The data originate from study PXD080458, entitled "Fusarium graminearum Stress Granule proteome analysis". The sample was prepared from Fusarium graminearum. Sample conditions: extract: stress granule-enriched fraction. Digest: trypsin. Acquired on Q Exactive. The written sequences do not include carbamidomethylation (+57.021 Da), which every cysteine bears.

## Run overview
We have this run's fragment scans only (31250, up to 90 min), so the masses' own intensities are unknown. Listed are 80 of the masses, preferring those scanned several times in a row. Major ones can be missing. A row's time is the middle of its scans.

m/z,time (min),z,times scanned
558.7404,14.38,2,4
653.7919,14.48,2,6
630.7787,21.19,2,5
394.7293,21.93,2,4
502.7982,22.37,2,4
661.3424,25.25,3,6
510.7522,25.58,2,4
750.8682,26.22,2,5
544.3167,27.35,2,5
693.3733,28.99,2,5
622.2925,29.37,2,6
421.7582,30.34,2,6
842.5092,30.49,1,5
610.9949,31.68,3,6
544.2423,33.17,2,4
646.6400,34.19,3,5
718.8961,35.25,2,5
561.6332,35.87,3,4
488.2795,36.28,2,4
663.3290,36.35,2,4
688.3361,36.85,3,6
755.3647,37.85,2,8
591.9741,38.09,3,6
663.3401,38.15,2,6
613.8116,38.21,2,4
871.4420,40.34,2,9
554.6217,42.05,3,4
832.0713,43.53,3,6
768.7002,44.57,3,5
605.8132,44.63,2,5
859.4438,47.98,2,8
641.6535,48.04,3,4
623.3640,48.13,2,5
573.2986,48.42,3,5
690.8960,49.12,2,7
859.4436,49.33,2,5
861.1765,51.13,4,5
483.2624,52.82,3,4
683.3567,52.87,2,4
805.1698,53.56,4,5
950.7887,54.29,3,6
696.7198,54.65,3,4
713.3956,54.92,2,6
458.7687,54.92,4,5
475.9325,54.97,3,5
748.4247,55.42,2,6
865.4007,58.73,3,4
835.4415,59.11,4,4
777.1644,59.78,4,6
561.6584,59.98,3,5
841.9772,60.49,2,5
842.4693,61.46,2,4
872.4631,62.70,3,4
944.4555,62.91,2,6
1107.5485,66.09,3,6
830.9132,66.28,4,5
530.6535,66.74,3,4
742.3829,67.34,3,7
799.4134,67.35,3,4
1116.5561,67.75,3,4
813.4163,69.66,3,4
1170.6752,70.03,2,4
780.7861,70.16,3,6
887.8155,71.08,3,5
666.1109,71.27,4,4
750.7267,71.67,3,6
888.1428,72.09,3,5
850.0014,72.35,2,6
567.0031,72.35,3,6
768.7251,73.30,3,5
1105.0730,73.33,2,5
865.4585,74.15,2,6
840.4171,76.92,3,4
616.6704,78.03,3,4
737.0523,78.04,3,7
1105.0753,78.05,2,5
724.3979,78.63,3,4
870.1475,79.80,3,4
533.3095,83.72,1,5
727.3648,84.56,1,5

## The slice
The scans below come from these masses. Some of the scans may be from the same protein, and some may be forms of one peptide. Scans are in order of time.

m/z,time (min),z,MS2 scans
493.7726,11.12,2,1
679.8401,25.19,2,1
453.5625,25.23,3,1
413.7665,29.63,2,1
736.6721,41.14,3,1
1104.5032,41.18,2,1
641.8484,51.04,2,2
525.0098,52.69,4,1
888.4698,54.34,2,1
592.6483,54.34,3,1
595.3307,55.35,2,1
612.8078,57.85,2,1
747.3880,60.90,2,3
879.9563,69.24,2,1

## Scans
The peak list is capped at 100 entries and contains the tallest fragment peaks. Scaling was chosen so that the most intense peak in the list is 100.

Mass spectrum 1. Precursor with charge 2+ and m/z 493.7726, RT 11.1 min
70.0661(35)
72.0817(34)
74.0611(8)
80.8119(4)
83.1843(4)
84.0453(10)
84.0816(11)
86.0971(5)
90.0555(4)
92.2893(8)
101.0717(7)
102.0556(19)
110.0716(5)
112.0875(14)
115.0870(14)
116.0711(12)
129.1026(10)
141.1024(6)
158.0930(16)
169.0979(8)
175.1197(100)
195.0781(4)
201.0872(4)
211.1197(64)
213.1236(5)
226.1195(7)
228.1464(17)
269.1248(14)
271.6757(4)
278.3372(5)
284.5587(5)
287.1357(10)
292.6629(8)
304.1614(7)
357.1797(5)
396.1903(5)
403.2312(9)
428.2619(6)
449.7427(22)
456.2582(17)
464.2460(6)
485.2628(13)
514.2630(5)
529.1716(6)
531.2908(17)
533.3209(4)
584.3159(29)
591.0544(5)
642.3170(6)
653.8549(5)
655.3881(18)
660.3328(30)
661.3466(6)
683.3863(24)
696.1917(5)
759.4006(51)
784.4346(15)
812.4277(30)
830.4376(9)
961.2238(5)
Annotated peaks: {"72.0817": "immonium V", "84.0453": "immonium E-H2O", "101.0717": "immonium Q", "102.0556": "immonium E", "112.0875": "immonium R-NH3", "158.0930": "y1-NH3", "175.1197": "y1", "211.1197": "b2-NH3", "228.1464": "b2", "287.1357": "y2-NH3", "292.6629": "b5²⁺", "304.1614": "y2", "357.1797": "internal-VEQ", "403.2312": "y3", "428.2619": "a4", "449.7427": "y7-NH3²⁺", "456.2582": "b4", "485.2628": "precursor-NH3²⁺", "514.2630": "y4-NH3", "531.2908": "y4", "584.3159": "b5", "642.3170": "y5-H2O", "655.3881": "a6", "660.3328": "y5", "683.3863": "b6", "759.4006": "y6", "784.4346": "a7", "812.4277": "b7"}
Call: ARVEQVER
Assignment confidence: very high, 99%
Alternatives: -

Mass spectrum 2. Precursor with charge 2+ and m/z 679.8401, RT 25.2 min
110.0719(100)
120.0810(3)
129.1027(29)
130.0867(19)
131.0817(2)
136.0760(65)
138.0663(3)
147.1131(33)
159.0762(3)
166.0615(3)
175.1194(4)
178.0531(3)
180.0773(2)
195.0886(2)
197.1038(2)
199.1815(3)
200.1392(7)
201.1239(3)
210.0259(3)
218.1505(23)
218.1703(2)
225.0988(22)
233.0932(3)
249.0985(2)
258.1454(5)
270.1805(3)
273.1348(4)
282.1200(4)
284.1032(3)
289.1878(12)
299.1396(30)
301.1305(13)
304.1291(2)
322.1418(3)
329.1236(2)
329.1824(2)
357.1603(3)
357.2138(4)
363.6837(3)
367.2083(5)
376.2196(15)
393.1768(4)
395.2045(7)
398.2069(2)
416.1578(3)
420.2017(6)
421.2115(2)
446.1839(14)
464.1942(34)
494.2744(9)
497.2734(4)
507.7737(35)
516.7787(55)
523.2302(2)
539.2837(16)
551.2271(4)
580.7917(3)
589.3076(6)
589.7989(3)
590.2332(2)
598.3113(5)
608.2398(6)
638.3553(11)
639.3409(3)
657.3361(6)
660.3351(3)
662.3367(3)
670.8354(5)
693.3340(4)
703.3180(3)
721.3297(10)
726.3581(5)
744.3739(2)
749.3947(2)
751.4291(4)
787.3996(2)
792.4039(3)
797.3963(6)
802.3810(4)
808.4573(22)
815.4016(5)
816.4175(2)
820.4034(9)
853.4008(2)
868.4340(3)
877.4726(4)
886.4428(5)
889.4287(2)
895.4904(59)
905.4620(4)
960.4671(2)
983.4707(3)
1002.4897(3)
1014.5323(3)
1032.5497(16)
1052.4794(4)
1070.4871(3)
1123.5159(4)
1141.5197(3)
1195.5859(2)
Annotated peaks: {"110.0719": "immonium H", "129.1027": "y1-H2O", "130.0867": "y1-NH3", "131.0817": "internal-SA-CO", "136.0760": "immonium Y", "147.1131": "y1", "159.0762": "internal-SA", "197.1038": "internal-HS-CO", "200.1392": "y2-H2O", "201.1239": "y2-NH3", "218.1505": "y2", "225.0988": "internal-HS", "258.1454": "internal-SGI", "270.1805": "internal-GIV", "273.1348": "internal-YH-CO", "282.1200": "internal-HSG", "289.1878": "y3", "299.1396": "a2", "301.1305": "internal-YH", "304.1291": "internal-YSA-H2O", "322.1418": "internal-YSA", "357.2138": "internal-SGIV", "376.2196": "y4", "393.1768": "internal-YSAA", "395.2045": "internal-HSGI", "421.2115": "internal-VYSA", "446.1839": "b3-H2O", "464.1942": "b3", "507.7737": "y10-H2O²⁺", "516.7787": "y10²⁺", "523.2302": "a4", "539.2837": "y5", "551.2271": "b4", "589.3076": "y11-H2O²⁺", "589.7989": "y11-NH3²⁺", "590.2332": "b5-H2O", "598.3113": "y11²⁺", "638.3553": "y6", "670.8354": "precursor-H2O²⁺", "693.3340": "a6", "703.3180": "b6-H2O", "721.3297": "b6", "751.4291": "y7", "792.4039": "a7", "808.4573": "y8", "820.4034": "b7", "877.4726": "y9-H2O", "895.4904": "y9", "983.4707": "b8", "1014.5323": "y10-H2O", "1032.5497": "y10", "1052.4794": "b9-H2O", "1070.4871": "b9", "1123.5159": "b10-H2O"}
Call: YYHSGIVYSAAK
Assignment confidence: very high, 99%
Alternatives: -

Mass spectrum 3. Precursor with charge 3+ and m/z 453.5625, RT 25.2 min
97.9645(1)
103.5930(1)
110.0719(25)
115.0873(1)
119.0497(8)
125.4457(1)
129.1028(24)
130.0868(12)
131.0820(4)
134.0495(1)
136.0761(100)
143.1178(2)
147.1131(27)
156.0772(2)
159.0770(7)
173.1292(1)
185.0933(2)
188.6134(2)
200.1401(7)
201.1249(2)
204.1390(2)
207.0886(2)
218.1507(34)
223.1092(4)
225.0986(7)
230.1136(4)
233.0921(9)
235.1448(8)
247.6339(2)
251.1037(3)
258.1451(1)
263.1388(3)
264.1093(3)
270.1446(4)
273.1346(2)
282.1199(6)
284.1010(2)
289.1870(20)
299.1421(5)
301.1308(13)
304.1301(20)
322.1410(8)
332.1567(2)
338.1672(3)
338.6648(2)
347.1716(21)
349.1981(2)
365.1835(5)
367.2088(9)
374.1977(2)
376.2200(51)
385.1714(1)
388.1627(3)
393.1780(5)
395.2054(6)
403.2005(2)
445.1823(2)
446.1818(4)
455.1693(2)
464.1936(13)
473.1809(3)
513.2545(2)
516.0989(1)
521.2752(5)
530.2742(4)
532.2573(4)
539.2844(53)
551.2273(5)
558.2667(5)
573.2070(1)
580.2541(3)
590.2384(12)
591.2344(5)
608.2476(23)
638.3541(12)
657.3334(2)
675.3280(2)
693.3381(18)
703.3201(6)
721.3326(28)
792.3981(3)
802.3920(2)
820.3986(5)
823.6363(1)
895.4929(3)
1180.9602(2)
Same neutral mass as scan 2, in a different charge state and at about the same time. The peaks in common include that scan's b7, y1, y2, y3, y4, y5, y6 and y9.
Annotated peaks: {"110.0719": "immonium H", "129.1028": "y1-H2O", "130.0868": "y1-NH3", "131.0820": "internal-SA-CO", "136.0761": "immonium Y", "147.1131": "y1", "159.0770": "internal-SA", "188.6134": "y4²⁺", "200.1401": "y2-H2O", "201.1249": "y2-NH3", "207.0886": "internal-HS-H2O", "218.1507": "y2", "223.1092": "internal-YS-CO", "225.0986": "internal-HS", "230.1136": "internal-SAA", "233.0921": "internal-YS-H2O", "235.1448": "internal-VY-CO", "251.1037": "internal-YS", "258.1451": "internal-SGI", "263.1388": "internal-VY", "264.1093": "internal-HSG-H2O", "270.1446": "y5²⁺", "273.1346": "internal-YH-CO", "282.1199": "internal-HSG", "289.1870": "y3", "299.1421": "a2", "301.1308": "internal-YH", "304.1301": "internal-YSA-H2O", "322.1410": "internal-YSA", "376.2200": "y4", "388.1627": "internal-YHS", "393.1780": "internal-YSAA", "395.2054": "internal-HSGI", "445.1823": "internal-YHSG", "446.1818": "b3-H2O", "464.1936": "b3", "521.2752": "y5-H2O", "539.2844": "y5", "551.2273": "b4", "580.2541": "a5", "590.2384": "b5-H2O", "608.2476": "b5", "638.3541": "y6", "693.3381": "a6", "703.3201": "b6-H2O", "721.3326": "b6", "802.3920": "b7-H2O", "820.3986": "b7", "895.4929": "y9"}
Call: YYHSGIVYSAAK
Assignment confidence: high, 95%
Alternatives: -

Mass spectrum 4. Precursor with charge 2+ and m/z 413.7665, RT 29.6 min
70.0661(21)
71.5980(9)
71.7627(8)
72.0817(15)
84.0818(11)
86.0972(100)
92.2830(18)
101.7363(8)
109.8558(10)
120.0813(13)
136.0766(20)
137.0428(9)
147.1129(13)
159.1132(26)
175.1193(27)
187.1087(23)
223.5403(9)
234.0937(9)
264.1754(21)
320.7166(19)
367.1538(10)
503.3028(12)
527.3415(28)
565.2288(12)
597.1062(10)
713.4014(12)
Annotated peaks: none made
Call: no reliable match

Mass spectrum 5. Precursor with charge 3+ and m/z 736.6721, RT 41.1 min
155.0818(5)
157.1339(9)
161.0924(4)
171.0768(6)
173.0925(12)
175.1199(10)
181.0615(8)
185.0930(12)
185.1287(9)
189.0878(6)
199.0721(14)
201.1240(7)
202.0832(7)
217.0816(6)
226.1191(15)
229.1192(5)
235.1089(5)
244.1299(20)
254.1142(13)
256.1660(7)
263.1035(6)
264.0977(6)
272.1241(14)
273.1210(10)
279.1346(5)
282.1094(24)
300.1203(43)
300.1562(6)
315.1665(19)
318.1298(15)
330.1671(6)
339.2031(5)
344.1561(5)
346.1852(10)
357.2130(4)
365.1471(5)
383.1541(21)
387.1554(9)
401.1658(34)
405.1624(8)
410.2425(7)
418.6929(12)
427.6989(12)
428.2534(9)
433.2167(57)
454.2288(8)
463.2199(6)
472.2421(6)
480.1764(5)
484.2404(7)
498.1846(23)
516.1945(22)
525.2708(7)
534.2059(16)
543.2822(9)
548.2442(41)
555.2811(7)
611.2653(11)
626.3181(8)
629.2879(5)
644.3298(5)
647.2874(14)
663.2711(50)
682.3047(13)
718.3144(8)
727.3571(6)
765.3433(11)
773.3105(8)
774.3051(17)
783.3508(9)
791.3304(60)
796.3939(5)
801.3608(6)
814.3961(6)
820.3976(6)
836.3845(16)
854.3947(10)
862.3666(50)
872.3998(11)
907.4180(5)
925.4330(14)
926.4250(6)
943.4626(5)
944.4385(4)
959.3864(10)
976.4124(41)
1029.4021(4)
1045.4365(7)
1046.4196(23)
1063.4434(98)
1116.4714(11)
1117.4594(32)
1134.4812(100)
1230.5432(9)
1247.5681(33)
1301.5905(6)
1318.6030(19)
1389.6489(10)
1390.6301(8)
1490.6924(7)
Annotated peaks: {"155.0818": "internal-AT-H2O", "157.1339": "internal-LA-CO", "173.0925": "internal-AT", "175.1199": "y1", "185.1287": "internal-LA", "189.0878": "a2", "199.0721": "b2-H2O", "201.1240": "internal-DL-CO", "202.0832": "internal-SN", "217.0816": "b2", "226.1191": "internal-ATA-H2O", "229.1192": "internal-DL", "244.1299": "internal-ATA", "256.1660": "internal-AAI", "273.1210": "internal-ASN", "300.1203": "b3-H2O", "300.1562": "internal-DLA", "315.1665": "internal-ATAA", "318.1298": "b3", "330.1671": "internal-TDL", "344.1561": "internal-ASNA", "346.1852": "y3", "357.2130": "internal-LATA", "401.1658": "b4-H2O", "405.1624": "internal-STTD", "433.2167": "y4", "516.1945": "b5-H2O", "534.2059": "b5", "548.2442": "y5", "647.2874": "b6", "663.2711": "y6", "774.3051": "y7-NH3", "791.3304": "y7", "801.3608": "b8-H2O", "862.3666": "y8", "872.3998": "b9-H2O", "959.3864": "y9-NH3", "976.4124": "y9", "1045.4365": "y10-H2O", "1046.4196": "y10-NH3", "1063.4434": "y10", "1116.4714": "y11-H2O", "1117.4594": "y11-NH3", "1134.4812": "y11", "1230.5432": "y12-NH3", "1247.5681": "y12", "1318.6030": "y13", "1389.6489": "y14", "1490.6924": "y15"}
Call: [Acetyl]-SSTTDLATAAIASNAQDDSGNR
Assignment confidence: very high, 99%
Alternatives: -

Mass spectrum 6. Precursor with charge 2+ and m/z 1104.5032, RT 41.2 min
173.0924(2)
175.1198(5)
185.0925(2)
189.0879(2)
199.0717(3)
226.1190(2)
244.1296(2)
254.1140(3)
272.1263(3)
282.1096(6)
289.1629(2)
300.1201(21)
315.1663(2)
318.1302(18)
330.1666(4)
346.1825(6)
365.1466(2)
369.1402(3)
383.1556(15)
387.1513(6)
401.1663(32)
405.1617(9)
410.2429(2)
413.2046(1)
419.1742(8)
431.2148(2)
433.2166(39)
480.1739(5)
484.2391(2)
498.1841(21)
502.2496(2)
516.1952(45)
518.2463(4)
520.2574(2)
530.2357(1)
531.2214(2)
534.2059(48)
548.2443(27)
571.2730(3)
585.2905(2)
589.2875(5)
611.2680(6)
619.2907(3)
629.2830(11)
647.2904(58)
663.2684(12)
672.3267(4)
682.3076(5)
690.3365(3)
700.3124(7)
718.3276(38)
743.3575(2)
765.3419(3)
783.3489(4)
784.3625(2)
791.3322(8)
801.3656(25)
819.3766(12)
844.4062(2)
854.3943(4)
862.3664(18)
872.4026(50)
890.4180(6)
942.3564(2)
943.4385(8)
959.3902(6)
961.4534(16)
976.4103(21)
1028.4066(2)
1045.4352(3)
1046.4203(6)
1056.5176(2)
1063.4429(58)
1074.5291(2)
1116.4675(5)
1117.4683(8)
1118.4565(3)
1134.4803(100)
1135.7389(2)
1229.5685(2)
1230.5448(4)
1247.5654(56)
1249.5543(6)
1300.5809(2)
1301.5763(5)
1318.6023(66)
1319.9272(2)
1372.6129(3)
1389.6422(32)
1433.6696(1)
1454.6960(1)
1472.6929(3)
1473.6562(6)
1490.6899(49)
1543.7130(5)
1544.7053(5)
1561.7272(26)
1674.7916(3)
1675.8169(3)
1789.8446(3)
Same neutral mass as scan 5, in a different charge state and at about the same time. Shared peaks include that scan's y8, y9, y10, y11, y12, y13, y14 and y15.
Annotated peaks: {"173.0924": "internal-AT", "175.1198": "y1", "189.0879": "a2", "199.0717": "b2-H2O", "226.1190": "internal-ATA-H2O", "244.1296": "internal-ATA", "289.1629": "y2", "300.1201": "b3-H2O", "315.1663": "internal-ATAA", "318.1302": "b3", "330.1666": "internal-TDL", "346.1825": "y3", "401.1663": "b4-H2O", "405.1617": "internal-STTD", "419.1742": "b4", "431.2148": "internal-TTDL", "433.2166": "y4", "516.1952": "b5-H2O", "530.2357": "y5-H2O", "531.2214": "y5-NH3", "534.2059": "b5", "548.2443": "y5", "619.2907": "a6", "629.2830": "b6-H2O", "647.2904": "b6", "663.2684": "y6", "690.3365": "a7", "700.3124": "b7-H2O", "718.3276": "b7", "791.3322": "y7", "801.3656": "b8-H2O", "819.3766": "b8", "862.3664": "y8", "872.4026": "b9-H2O", "890.4180": "b9", "943.4385": "b10-H2O", "959.3902": "y9-NH3", "961.4534": "b10", "976.4103": "y9", "1045.4352": "y10-H2O", "1046.4203": "y10-NH3", "1056.5176": "b11-H2O", "1063.4429": "y10", "1074.5291": "b11", "1116.4675": "y11-H2O", "1134.4803": "y11", "1230.5448": "y12-NH3", "1247.5654": "y12", "1300.5809": "y13-H2O", "1301.5763": "y13-NH3", "1318.6023": "y13", "1372.6129": "y14-NH3", "1389.6422": "y14", "1473.6562": "y15-NH3", "1490.6899": "y15", "1543.7130": "y16-H2O", "1544.7053": "y16-NH3", "1561.7272": "y16", "1789.8446": "y18"}
Call: [Acetyl]-SSTTDLATAAIASNAQDDSGNR
Assignment confidence: very high, 99%
Alternatives: -

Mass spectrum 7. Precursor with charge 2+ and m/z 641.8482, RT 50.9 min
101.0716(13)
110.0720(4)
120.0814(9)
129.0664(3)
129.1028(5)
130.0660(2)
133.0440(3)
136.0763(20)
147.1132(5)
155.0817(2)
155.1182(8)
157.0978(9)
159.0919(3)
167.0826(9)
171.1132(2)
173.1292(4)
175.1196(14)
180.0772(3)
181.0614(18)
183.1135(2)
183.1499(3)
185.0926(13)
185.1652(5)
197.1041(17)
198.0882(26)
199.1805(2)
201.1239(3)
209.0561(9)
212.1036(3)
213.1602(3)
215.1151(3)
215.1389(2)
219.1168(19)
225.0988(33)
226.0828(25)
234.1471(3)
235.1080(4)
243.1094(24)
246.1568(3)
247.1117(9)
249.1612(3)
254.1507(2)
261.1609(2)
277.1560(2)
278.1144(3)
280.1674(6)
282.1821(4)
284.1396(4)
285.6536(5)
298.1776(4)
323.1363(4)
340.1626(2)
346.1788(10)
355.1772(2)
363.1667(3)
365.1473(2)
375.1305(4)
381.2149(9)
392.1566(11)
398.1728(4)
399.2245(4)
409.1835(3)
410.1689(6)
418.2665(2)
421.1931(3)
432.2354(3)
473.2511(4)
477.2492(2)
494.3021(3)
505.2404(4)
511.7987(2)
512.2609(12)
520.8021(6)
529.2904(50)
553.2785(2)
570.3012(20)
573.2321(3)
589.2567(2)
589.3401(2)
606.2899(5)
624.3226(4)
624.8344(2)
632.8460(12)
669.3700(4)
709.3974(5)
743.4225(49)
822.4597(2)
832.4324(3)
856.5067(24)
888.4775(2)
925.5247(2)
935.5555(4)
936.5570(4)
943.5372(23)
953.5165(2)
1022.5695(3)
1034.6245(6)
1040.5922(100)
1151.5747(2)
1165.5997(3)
Annotated peaks: {"101.0716": "a1", "157.0978": "internal-PS-CO", "159.0919": "immonium W", "167.0826": "internal-PS-H2O", "173.1292": "internal-SL-CO", "175.1196": "y1", "183.1135": "internal-SL-H2O", "185.0926": "internal-PS", "201.1239": "internal-SL", "212.1036": "internal-NP", "215.1151": "a2", "215.1389": "internal-LT", "225.0988": "b2-H2O", "226.0828": "b2-NH3", "243.1094": "b2", "246.1568": "y2", "280.1674": "internal-PSL-H2O", "284.1396": "internal-PW", "298.1776": "internal-PSL", "323.1363": "b3-NH3", "340.1626": "b3", "355.1772": "internal-PWA", "399.2245": "internal-PSLT", "409.1835": "b4-H2O", "410.1689": "b4-NH3", "432.2354": "y3", "511.7987": "y9-H2O²⁺", "512.2609": "y4-NH3", "520.8021": "y9²⁺", "529.2904": "y4", "632.8460": "precursor-H2O²⁺", "743.4225": "y6", "856.5067": "y7", "925.5247": "y8-H2O", "943.5372": "y8", "1040.5922": "y9"}
Call: QNPSLTLPWAR
Assignment confidence: very high, 99%
Alternatives: -

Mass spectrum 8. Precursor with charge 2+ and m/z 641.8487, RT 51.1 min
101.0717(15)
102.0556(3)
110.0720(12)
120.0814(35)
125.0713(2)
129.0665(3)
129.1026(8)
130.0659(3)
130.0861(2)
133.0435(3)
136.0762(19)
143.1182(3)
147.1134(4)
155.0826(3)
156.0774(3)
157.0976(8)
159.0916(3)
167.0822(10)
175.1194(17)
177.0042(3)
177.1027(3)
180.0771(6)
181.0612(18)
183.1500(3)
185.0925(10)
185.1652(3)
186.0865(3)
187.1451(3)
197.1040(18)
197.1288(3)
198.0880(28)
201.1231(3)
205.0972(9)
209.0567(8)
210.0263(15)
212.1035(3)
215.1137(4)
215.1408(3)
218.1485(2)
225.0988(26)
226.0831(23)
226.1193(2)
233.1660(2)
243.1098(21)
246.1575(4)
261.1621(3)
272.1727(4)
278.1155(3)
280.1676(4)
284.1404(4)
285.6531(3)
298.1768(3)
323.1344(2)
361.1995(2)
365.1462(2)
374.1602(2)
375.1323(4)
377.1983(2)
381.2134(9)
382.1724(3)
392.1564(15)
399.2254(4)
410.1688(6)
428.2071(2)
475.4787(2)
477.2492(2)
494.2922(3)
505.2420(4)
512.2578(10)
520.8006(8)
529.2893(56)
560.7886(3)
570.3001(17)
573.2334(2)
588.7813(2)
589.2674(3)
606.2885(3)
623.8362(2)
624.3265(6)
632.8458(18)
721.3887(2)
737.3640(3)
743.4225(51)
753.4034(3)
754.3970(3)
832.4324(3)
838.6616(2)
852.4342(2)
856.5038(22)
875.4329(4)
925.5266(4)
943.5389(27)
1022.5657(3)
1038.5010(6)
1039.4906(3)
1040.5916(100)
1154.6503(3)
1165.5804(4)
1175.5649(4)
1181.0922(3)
The same precursor as scan 7 and at about the same time. Recurring here: that scan's y1, y2, y4, y6, y7, y8, y9 and y9²⁺.
Annotated peaks: {"101.0717": "a1", "157.0976": "internal-PS-CO", "159.0916": "immonium W", "167.0822": "internal-PS-H2O", "175.1194": "y1", "185.0925": "internal-PS", "187.1451": "internal-LT-CO", "197.1288": "internal-LT-H2O", "201.1231": "internal-SL", "212.1035": "internal-NP", "215.1137": "a2", "215.1408": "internal-LT", "225.0988": "b2-H2O", "226.0831": "b2-NH3", "243.1098": "b2", "246.1575": "y2", "280.1676": "internal-PSL-H2O", "284.1404": "internal-PW", "298.1768": "internal-PSL", "323.1344": "b3-NH3", "399.2254": "internal-PSLT", "410.1688": "b4-NH3", "512.2578": "y4-NH3", "520.8006": "y9²⁺", "529.2893": "y4", "632.8458": "precursor-H2O²⁺", "743.4225": "y6", "856.5038": "y7", "925.5266": "y8-H2O", "943.5389": "y8", "1040.5916": "y9"}
Call: QNPSLTLPWAR
Assignment confidence: very high, 99%
Alternatives: -

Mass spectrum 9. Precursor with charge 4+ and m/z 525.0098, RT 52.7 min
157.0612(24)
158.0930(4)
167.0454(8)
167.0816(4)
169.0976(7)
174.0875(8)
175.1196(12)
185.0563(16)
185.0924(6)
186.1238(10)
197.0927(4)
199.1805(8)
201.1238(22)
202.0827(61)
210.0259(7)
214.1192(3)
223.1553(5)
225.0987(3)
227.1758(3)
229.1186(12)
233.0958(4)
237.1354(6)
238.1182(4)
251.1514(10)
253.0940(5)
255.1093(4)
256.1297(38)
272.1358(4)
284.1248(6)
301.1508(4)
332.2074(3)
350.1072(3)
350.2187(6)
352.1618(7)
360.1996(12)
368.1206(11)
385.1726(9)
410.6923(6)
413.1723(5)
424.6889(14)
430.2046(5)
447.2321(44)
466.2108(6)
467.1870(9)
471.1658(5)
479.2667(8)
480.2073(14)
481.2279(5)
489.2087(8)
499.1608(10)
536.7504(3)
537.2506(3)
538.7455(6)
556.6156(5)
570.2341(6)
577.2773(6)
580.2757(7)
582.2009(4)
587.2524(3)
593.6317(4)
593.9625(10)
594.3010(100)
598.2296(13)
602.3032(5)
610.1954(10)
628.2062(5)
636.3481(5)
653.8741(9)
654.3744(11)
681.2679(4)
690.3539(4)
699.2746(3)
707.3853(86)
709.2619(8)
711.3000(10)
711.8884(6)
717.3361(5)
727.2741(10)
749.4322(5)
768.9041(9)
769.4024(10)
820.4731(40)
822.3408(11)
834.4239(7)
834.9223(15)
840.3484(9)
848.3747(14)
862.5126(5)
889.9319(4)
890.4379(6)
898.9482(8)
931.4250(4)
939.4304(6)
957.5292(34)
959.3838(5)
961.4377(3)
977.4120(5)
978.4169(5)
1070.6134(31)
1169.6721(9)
Annotated peaks: {"158.0930": "y1-NH3", "174.0875": "a2", "175.1196": "y1", "185.0563": "b2-NH3", "186.1238": "internal-NV-CO", "199.1805": "internal-LL-CO", "201.1238": "internal-VE-CO", "202.0827": "b2", "214.1192": "internal-NV", "223.1553": "internal-IH-CO", "225.0987": "internal-DH-CO", "227.1758": "internal-LL", "229.1186": "internal-VE", "237.1354": "internal-HV", "251.1514": "internal-IH", "253.0940": "internal-DH", "272.1358": "y2-NH3", "284.1248": "b3-NH3", "301.1508": "b3", "350.2187": "internal-HVI", "352.1618": "internal-DHV", "360.1996": "y3", "368.1206": "internal-DDH", "413.1723": "b4-NH3", "430.2046": "y4-NH3", "447.2321": "y4", "467.1870": "internal-DDHV", "479.2667": "y8²⁺", "499.1608": "internal-MDDH", "556.6156": "y14³⁺", "577.2773": "y5-NH3", "594.3010": "y5", "653.8741": "y11²⁺", "654.3744": "y11²⁺ 13C", "690.3539": "y6-NH3", "707.3853": "y6", "768.9041": "y13²⁺", "769.4024": "y13²⁺ 13C", "820.4731": "y7", "834.4239": "y14²⁺", "834.9223": "y14²⁺ 13C", "889.9319": "y15-H2O²⁺", "890.4379": "y15-NH3²⁺", "898.9482": "y15²⁺", "957.5292": "y8", "1070.6134": "y9", "1169.6721": "y10"}
Call: SNVEMDDHVIHLLFSANR
Assignment confidence: very high, 99%
Alternatives: -

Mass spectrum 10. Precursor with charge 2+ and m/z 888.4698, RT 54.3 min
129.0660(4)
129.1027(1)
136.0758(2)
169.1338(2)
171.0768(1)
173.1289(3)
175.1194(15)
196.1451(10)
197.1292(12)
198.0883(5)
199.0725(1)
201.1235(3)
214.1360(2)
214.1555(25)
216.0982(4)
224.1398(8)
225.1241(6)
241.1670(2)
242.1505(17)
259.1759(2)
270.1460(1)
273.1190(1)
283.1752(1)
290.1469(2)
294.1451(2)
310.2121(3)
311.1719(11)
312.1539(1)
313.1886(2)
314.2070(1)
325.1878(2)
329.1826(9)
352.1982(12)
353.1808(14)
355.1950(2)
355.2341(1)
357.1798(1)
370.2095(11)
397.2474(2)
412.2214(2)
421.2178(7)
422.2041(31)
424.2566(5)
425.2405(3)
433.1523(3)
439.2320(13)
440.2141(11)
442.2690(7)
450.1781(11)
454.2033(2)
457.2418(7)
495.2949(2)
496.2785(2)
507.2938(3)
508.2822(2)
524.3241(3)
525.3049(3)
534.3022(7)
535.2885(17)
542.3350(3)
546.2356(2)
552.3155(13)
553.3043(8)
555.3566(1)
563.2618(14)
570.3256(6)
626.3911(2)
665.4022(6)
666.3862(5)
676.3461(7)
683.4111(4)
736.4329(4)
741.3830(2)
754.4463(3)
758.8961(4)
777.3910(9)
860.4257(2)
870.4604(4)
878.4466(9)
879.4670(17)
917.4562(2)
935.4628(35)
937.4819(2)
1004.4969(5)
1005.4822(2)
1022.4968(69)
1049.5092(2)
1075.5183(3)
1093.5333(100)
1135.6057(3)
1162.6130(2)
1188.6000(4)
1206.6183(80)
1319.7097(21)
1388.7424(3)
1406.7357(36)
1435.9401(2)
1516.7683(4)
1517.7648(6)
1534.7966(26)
Annotated peaks: {"173.1289": "internal-SL-CO", "175.1194": "y1", "198.0883": "internal-QS-H2O", "201.1235": "internal-SL", "214.1555": "a2", "216.0982": "internal-QS", "224.1398": "b2-H2O", "225.1241": "b2-NH3", "242.1505": "b2", "273.1190": "y2-NH3", "290.1469": "y2", "311.1719": "internal-IQS-H2O", "314.2070": "internal-SLL", "329.1826": "internal-IQS", "352.1982": "b3-H2O", "353.1808": "b3-NH3", "370.2095": "b3", "433.1523": "y3-NH3", "439.2320": "b4-H2O", "440.2141": "b4-NH3", "442.2690": "internal-IQSL", "450.1781": "y3", "457.2418": "b4", "542.3350": "a5", "546.2356": "y4-NH3", "552.3155": "b5-H2O", "553.3043": "b5-NH3", "563.2618": "y4", "570.3256": "b5", "665.4022": "b6-H2O", "666.3862": "b6-NH3", "676.3461": "y5", "683.4111": "b6", "736.4329": "b7-H2O", "754.4463": "b7", "758.8961": "y14-H2O²⁺", "777.3910": "y6", "860.4257": "y7-H2O", "878.4466": "y7", "879.4670": "precursor-H2O²⁺", "917.4562": "y8-H2O", "935.4628": "y8", "1022.4968": "y9", "1075.5183": "y10-H2O", "1093.5333": "y10", "1188.6000": "y11-H2O", "1206.6183": "y11", "1319.7097": "y12", "1406.7357": "y13", "1517.7648": "y14-NH3", "1534.7966": "y14"}
Call: QIQSLLASGTTILCDR
Assignment confidence: very high, 99%
Alternatives: -

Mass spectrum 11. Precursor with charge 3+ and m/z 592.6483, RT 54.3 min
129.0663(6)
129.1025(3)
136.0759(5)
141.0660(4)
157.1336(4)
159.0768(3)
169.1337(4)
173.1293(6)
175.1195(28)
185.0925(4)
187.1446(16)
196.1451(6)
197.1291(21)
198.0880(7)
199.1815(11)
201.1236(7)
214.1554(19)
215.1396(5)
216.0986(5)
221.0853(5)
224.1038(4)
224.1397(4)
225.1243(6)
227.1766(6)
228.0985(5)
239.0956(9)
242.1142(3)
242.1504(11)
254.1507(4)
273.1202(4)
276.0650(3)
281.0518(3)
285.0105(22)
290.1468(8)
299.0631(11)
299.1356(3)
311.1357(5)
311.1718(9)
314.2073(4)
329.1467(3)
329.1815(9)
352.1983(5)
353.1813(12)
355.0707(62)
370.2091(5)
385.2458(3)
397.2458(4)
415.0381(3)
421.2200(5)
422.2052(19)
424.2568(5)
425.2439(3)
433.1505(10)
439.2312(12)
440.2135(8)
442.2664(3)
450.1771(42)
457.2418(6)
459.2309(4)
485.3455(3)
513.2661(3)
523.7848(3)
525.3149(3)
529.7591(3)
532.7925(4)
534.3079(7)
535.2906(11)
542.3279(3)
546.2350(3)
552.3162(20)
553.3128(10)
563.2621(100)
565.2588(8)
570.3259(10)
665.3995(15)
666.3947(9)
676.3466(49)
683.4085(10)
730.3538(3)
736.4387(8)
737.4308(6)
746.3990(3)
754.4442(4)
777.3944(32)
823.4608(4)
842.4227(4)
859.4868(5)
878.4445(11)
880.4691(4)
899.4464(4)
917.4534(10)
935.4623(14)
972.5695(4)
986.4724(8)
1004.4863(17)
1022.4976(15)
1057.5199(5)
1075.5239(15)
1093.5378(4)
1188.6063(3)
Same neutral mass as scan 10, in a different charge state and at about the same time. Shared peaks include scan 10's y3, y4, y5, y6, y7, y8, y9 and y10.
Annotated peaks: {"141.0660": "internal-AS-H2O", "159.0768": "internal-AS", "173.1293": "internal-SL-CO", "175.1195": "y1", "187.1446": "internal-TI-CO", "197.1291": "internal-TI-H2O", "198.0880": "internal-QS-H2O", "199.1815": "internal-LL-CO", "201.1236": "internal-SL", "214.1554": "a2", "215.1396": "internal-TI", "216.0986": "internal-QS", "224.1397": "b2-H2O", "225.1243": "b2-NH3", "227.1766": "internal-LL", "242.1504": "b2", "273.1202": "y2-NH3", "276.0650": "internal-CD", "290.1468": "y2", "311.1718": "internal-IQS-H2O", "314.2073": "internal-SLL", "329.1815": "internal-IQS", "352.1983": "b3-H2O", "353.1813": "b3-NH3", "370.2091": "b3", "385.2458": "internal-SLLA", "433.1505": "y3-NH3", "439.2312": "b4-H2O", "440.2135": "b4-NH3", "442.2664": "internal-IQSL", "450.1771": "y3", "457.2418": "b4", "459.2309": "y8-H2O²⁺", "542.3279": "a5", "546.2350": "y4-NH3", "552.3162": "b5-H2O", "563.2621": "y4", "570.3259": "b5", "665.3995": "b6-H2O", "676.3466": "y5", "683.4085": "b6", "736.4387": "b7-H2O", "754.4442": "b7", "777.3944": "y6", "878.4445": "y7", "917.4534": "y8-H2O", "935.4623": "y8", "1004.4863": "y9-H2O", "1022.4976": "y9", "1075.5239": "y10-H2O", "1093.5378": "y10", "1188.6063": "y11-H2O"}
Call: QIQSLLASGTTILCDR
Assignment confidence: very high, 99%
Alternatives: -

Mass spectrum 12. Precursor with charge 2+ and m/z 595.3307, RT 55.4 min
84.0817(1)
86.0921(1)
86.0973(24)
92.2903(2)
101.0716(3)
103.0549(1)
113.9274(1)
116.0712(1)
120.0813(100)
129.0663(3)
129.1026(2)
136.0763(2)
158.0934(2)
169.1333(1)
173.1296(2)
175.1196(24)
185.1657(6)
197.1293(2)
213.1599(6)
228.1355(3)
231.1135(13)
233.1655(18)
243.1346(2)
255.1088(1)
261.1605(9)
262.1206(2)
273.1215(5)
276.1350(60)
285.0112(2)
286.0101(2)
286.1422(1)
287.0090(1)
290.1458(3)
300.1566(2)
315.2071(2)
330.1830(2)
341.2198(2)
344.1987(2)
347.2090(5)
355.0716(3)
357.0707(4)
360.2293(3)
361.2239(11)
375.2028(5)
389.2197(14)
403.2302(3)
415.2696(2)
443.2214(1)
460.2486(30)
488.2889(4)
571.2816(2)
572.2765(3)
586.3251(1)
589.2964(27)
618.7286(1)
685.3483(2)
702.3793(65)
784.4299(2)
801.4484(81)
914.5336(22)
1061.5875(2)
Annotated peaks: {"86.0973": "immonium L/I", "101.0716": "a2", "120.0813": "immonium F", "129.0663": "b2", "158.0934": "y1-NH3", "175.1196": "y1", "185.1657": "internal-IV-CO", "213.1599": "internal-IV", "233.1655": "internal-FI-CO", "243.1346": "internal-LE", "261.1605": "internal-FI", "273.1215": "y2-NH3", "276.1350": "b3", "286.1422": "internal-GLD", "290.1458": "y2", "300.1566": "internal-LEG", "360.2293": "internal-FIV", "361.2239": "a4", "389.2197": "b4", "403.2302": "y3", "443.2214": "y4-NH3", "460.2486": "y4", "488.2889": "b5", "571.2816": "y5-H2O", "586.3251": "precursor-H2O²⁺", "589.2964": "y5", "685.3483": "y6-NH3", "702.3793": "y6", "801.4484": "y7", "914.5336": "y8"}
Call: GAFIVLEGLDR
Assignment confidence: very high, 99%
Alternatives: -

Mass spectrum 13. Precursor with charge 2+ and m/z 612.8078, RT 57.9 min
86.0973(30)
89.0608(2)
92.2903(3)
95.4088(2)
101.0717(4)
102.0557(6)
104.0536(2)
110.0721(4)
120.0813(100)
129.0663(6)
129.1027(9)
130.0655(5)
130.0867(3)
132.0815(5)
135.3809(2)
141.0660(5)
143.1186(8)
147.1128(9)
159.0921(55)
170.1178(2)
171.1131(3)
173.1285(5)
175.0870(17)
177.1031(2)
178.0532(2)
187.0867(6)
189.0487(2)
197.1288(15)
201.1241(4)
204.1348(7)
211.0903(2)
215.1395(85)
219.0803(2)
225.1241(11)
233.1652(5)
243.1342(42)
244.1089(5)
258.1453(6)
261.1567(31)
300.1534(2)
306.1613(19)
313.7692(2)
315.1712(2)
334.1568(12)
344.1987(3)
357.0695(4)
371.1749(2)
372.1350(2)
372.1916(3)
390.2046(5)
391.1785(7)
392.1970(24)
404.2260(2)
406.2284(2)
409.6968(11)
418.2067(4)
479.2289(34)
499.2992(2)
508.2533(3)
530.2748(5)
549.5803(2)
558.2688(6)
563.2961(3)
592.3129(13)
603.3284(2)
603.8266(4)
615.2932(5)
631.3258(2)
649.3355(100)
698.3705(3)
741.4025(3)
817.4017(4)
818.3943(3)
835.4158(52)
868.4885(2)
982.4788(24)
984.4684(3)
Annotated peaks: {"86.0973": "immonium L/I", "102.0557": "a1", "104.0536": "immonium M", "120.0813": "immonium F", "129.1027": "y1-H2O", "130.0867": "y1-NH3", "143.1186": "internal-GL-CO", "147.1128": "y1", "159.0921": "immonium W", "171.1131": "internal-GL", "173.1285": "internal-LS-CO", "201.1241": "internal-LS", "204.1348": "y2", "215.1395": "a2", "219.0803": "internal-SM", "225.1241": "b2-H2O", "243.1342": "b2", "244.1089": "internal-WG", "258.1453": "internal-GLS", "261.1567": "y3", "306.1613": "internal-FW-CO", "334.1568": "internal-FW", "372.1916": "b3-H2O", "390.2046": "b3", "391.1785": "internal-FWG", "392.1970": "y4", "409.6968": "y8-NH3²⁺", "418.2067": "y8²⁺", "479.2289": "y5", "558.2688": "b4-H2O", "592.3129": "y6", "615.2932": "b5-H2O", "631.3258": "y7-H2O", "649.3355": "y7", "817.4017": "y8-H2O", "818.3943": "y8-NH3", "835.4158": "y8", "982.4788": "y9"}
Call: ELFWGLSMGGK
Assignment confidence: very high, 99%
Alternatives: -

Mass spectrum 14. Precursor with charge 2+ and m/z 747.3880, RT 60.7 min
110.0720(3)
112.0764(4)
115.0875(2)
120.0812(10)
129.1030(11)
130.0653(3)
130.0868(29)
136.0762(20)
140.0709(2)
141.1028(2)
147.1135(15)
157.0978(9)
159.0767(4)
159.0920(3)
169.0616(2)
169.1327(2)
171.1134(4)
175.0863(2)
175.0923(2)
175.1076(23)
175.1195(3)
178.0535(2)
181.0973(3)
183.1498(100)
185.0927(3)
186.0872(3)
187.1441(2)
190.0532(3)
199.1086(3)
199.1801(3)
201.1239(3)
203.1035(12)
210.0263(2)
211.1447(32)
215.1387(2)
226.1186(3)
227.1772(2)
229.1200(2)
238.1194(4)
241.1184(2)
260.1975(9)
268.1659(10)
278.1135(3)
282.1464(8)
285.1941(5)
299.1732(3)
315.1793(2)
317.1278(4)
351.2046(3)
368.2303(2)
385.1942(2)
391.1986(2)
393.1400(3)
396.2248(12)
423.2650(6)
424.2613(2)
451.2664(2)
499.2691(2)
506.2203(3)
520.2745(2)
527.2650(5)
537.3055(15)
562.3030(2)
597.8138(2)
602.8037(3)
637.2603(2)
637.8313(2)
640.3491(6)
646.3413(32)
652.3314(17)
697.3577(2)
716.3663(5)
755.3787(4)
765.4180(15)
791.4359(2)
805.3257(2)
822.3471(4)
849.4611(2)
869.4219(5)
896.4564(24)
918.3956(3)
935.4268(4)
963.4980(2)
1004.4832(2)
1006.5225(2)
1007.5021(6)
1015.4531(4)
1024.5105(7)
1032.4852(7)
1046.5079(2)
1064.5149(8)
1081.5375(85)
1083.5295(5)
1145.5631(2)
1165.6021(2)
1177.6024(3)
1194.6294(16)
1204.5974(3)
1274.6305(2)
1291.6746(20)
Annotated peaks: {"129.1030": "y1-H2O", "130.0868": "y1-NH3", "136.0762": "immonium Y", "147.1135": "y1", "171.1134": "internal-IG", "175.1076": "a2", "181.0973": "internal-TP-H2O", "183.1498": "internal-PI-CO", "185.0927": "b2-H2O", "186.0872": "internal-GQ", "199.1086": "internal-TP", "201.1239": "internal-ID-CO", "203.1035": "b2", "211.1447": "internal-PI", "229.1200": "internal-ID", "260.1975": "y2", "268.1659": "internal-PIG", "278.1135": "internal-NY", "282.1464": "b3-H2O", "299.1732": "internal-IGQ", "317.1278": "internal-GQM", "391.1986": "internal-NYL", "393.1400": "internal-DNY", "396.2248": "internal-PIGQ", "423.2650": "y3", "520.2745": "y4-NH3", "527.2650": "internal-PIGQM", "537.3055": "y4", "597.8138": "y10²⁺", "637.8313": "y11-NH3²⁺", "640.3491": "internal-PIGQMI", "646.3413": "y11²⁺", "652.3314": "y5", "765.4180": "y6", "896.4564": "y7", "1024.5105": "y8", "1064.5149": "y9-NH3", "1081.5375": "y9", "1177.6024": "y10-NH3", "1194.6294": "y10", "1291.6746": "y11"}
Call: TTPIGQMIDNYLK
Assignment confidence: very high, 99%
Alternatives: -

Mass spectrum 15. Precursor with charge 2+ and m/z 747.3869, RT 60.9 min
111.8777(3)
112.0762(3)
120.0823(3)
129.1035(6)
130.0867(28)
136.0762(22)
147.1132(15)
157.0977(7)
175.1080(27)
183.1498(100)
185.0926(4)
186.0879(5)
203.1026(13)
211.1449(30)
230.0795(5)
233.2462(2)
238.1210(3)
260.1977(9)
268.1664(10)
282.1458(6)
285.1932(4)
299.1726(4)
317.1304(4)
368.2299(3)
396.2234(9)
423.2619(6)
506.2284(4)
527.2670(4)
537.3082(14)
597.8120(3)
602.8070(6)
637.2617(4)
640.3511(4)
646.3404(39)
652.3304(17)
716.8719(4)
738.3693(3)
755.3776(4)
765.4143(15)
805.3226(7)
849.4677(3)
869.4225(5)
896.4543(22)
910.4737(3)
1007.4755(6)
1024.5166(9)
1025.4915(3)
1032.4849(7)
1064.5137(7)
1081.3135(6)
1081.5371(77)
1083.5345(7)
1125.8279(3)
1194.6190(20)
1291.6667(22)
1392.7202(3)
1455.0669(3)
The same precursor as scan 14 and at about the same time. The peaks in common include scan 14's y6, y7, y8, y9, y10, y10²⁺, y11 and y11²⁺.
Annotated peaks: {"129.1035": "y1-H2O", "130.0867": "y1-NH3", "136.0762": "immonium Y", "147.1132": "y1", "175.1080": "a2", "183.1498": "internal-PI-CO", "185.0926": "b2-H2O", "186.0879": "internal-GQ", "203.1026": "b2", "211.1449": "internal-PI", "230.0795": "internal-DN", "260.1977": "y2", "268.1664": "internal-PIG", "282.1458": "b3-H2O", "299.1726": "internal-IGQ", "317.1304": "internal-GQM", "396.2234": "internal-PIGQ", "423.2619": "y3", "506.2284": "internal-IDNY", "527.2670": "internal-PIGQM", "537.3082": "y4", "597.8120": "y10²⁺", "640.3511": "internal-PIGQMI", "646.3404": "y11²⁺", "652.3304": "y5", "765.4143": "y6", "896.4543": "y7", "1024.5166": "y8", "1064.5137": "y9-NH3", "1081.5371": "y9", "1194.6190": "y10", "1291.6667": "y11", "1392.7202": "y12"}
Call: TTPIGQMIDNYLK
Assignment confidence: very high, 99%
Alternatives: -

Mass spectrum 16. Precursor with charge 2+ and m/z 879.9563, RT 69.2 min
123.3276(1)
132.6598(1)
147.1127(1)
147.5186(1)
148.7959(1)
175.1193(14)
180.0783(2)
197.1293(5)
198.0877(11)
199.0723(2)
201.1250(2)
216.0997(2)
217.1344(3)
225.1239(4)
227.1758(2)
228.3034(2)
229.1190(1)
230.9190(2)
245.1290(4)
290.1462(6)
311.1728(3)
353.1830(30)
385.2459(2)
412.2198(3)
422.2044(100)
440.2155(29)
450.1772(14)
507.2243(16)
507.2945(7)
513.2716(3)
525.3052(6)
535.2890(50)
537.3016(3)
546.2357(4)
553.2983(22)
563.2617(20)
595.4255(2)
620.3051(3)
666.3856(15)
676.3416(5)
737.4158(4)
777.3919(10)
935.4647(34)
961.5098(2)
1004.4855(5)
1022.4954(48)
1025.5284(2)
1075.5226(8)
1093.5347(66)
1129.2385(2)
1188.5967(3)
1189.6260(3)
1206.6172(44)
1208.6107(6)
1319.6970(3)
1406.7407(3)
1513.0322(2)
Relative to scan 11, the neutral mass is about 17.03 Da lighter. Recurring here: that scan's y2, y3, y4, y5, y6, y8, y9 and y10. Shifted by that mass: that scan's b2 to 225.1239, b3 to 353.1830, b4 to 440.2155, b5 to 553.2983, b6 to 666.3856.
Annotated peaks: {"175.1193": "y1", "197.1293": "a2", "198.0877": "internal-QS-H2O", "201.1250": "internal-SL", "216.0997": "internal-QS", "225.1239": "b2", "227.1758": "internal-LL", "290.1462": "y2", "353.1830": "b3", "385.2459": "internal-SLLA", "412.2198": "a4", "422.2044": "b4-H2O", "440.2155": "b4", "450.1772": "y3", "525.3052": "a5", "535.2890": "b5-H2O", "546.2357": "y4-NH3", "553.2983": "b5", "563.2617": "y4", "666.3856": "b6", "676.3416": "y5", "737.4158": "b7", "777.3919": "y6", "935.4647": "y8", "1004.4855": "y9-H2O", "1022.4954": "y9", "1075.5226": "y10-H2O", "1093.5347": "y10", "1188.5967": "y11-H2O", "1206.6172": "y11", "1319.6970": "y12", "1406.7407": "y13"}
Call: [Gln->pyro-Glu]-QIQSLLASGTTILCDR
Assignment confidence: very high, 99%
Alternatives: -

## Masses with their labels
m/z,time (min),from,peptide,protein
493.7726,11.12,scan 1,ARVEQVER,Thymidylate kinase (A0A9N8WNU9)
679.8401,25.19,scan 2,YYHSGIVYSAAK,Thymidylate kinase (A0A9N8WNU9)
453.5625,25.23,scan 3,YYHSGIVYSAAK,Thymidylate kinase (A0A9N8WNU9)
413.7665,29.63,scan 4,unlabelled,-
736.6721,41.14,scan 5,[Acetyl]-SSTTDLATAAIASNAQDDSGNR,Thymidylate kinase (A0A9N8WNU9)
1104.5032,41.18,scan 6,[Acetyl]-SSTTDLATAAIASNAQDDSGNR,Thymidylate kinase (A0A9N8WNU9)
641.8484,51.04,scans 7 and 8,QNPSLTLPWAR,Thymidylate kinase (A0A9N8WNU9)
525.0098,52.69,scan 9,SNVEMDDHVIHLLFSANR,Thymidylate kinase (A0A9N8WNU9)
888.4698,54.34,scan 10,QIQSLLASGTTILCDR,Thymidylate kinase (A0A9N8WNU9)
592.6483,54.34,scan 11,QIQSLLASGTTILCDR,Thymidylate kinase (A0A9N8WNU9)
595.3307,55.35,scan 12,GAFIVLEGLDR,Thymidylate kinase (A0A9N8WNU9)
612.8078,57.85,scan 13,ELFWGLSMGGK,Thymidylate kinase (A0A9N8WNU9)
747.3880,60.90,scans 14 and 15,TTPIGQMIDNYLK,Thymidylate kinase (A0A9N8WNU9)
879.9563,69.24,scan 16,[Gln->pyro-Glu]-QIQSLLASGTTILCDR,Thymidylate kinase (A0A9N8WNU9)

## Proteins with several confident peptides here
- Scans 1, 2, 3, 5, 6, 7, 8, 9, 10, 11, 12, 13, 14, 15 and 16: 9 peptides of Thymidylate kinase (MDCFG202_LOCUS214333, A0A9N8WNU9, Gibberella zeae). These scans cover residues 400-432, 462-492, 498-536, 580-590 and 634-641 of its 652 residues.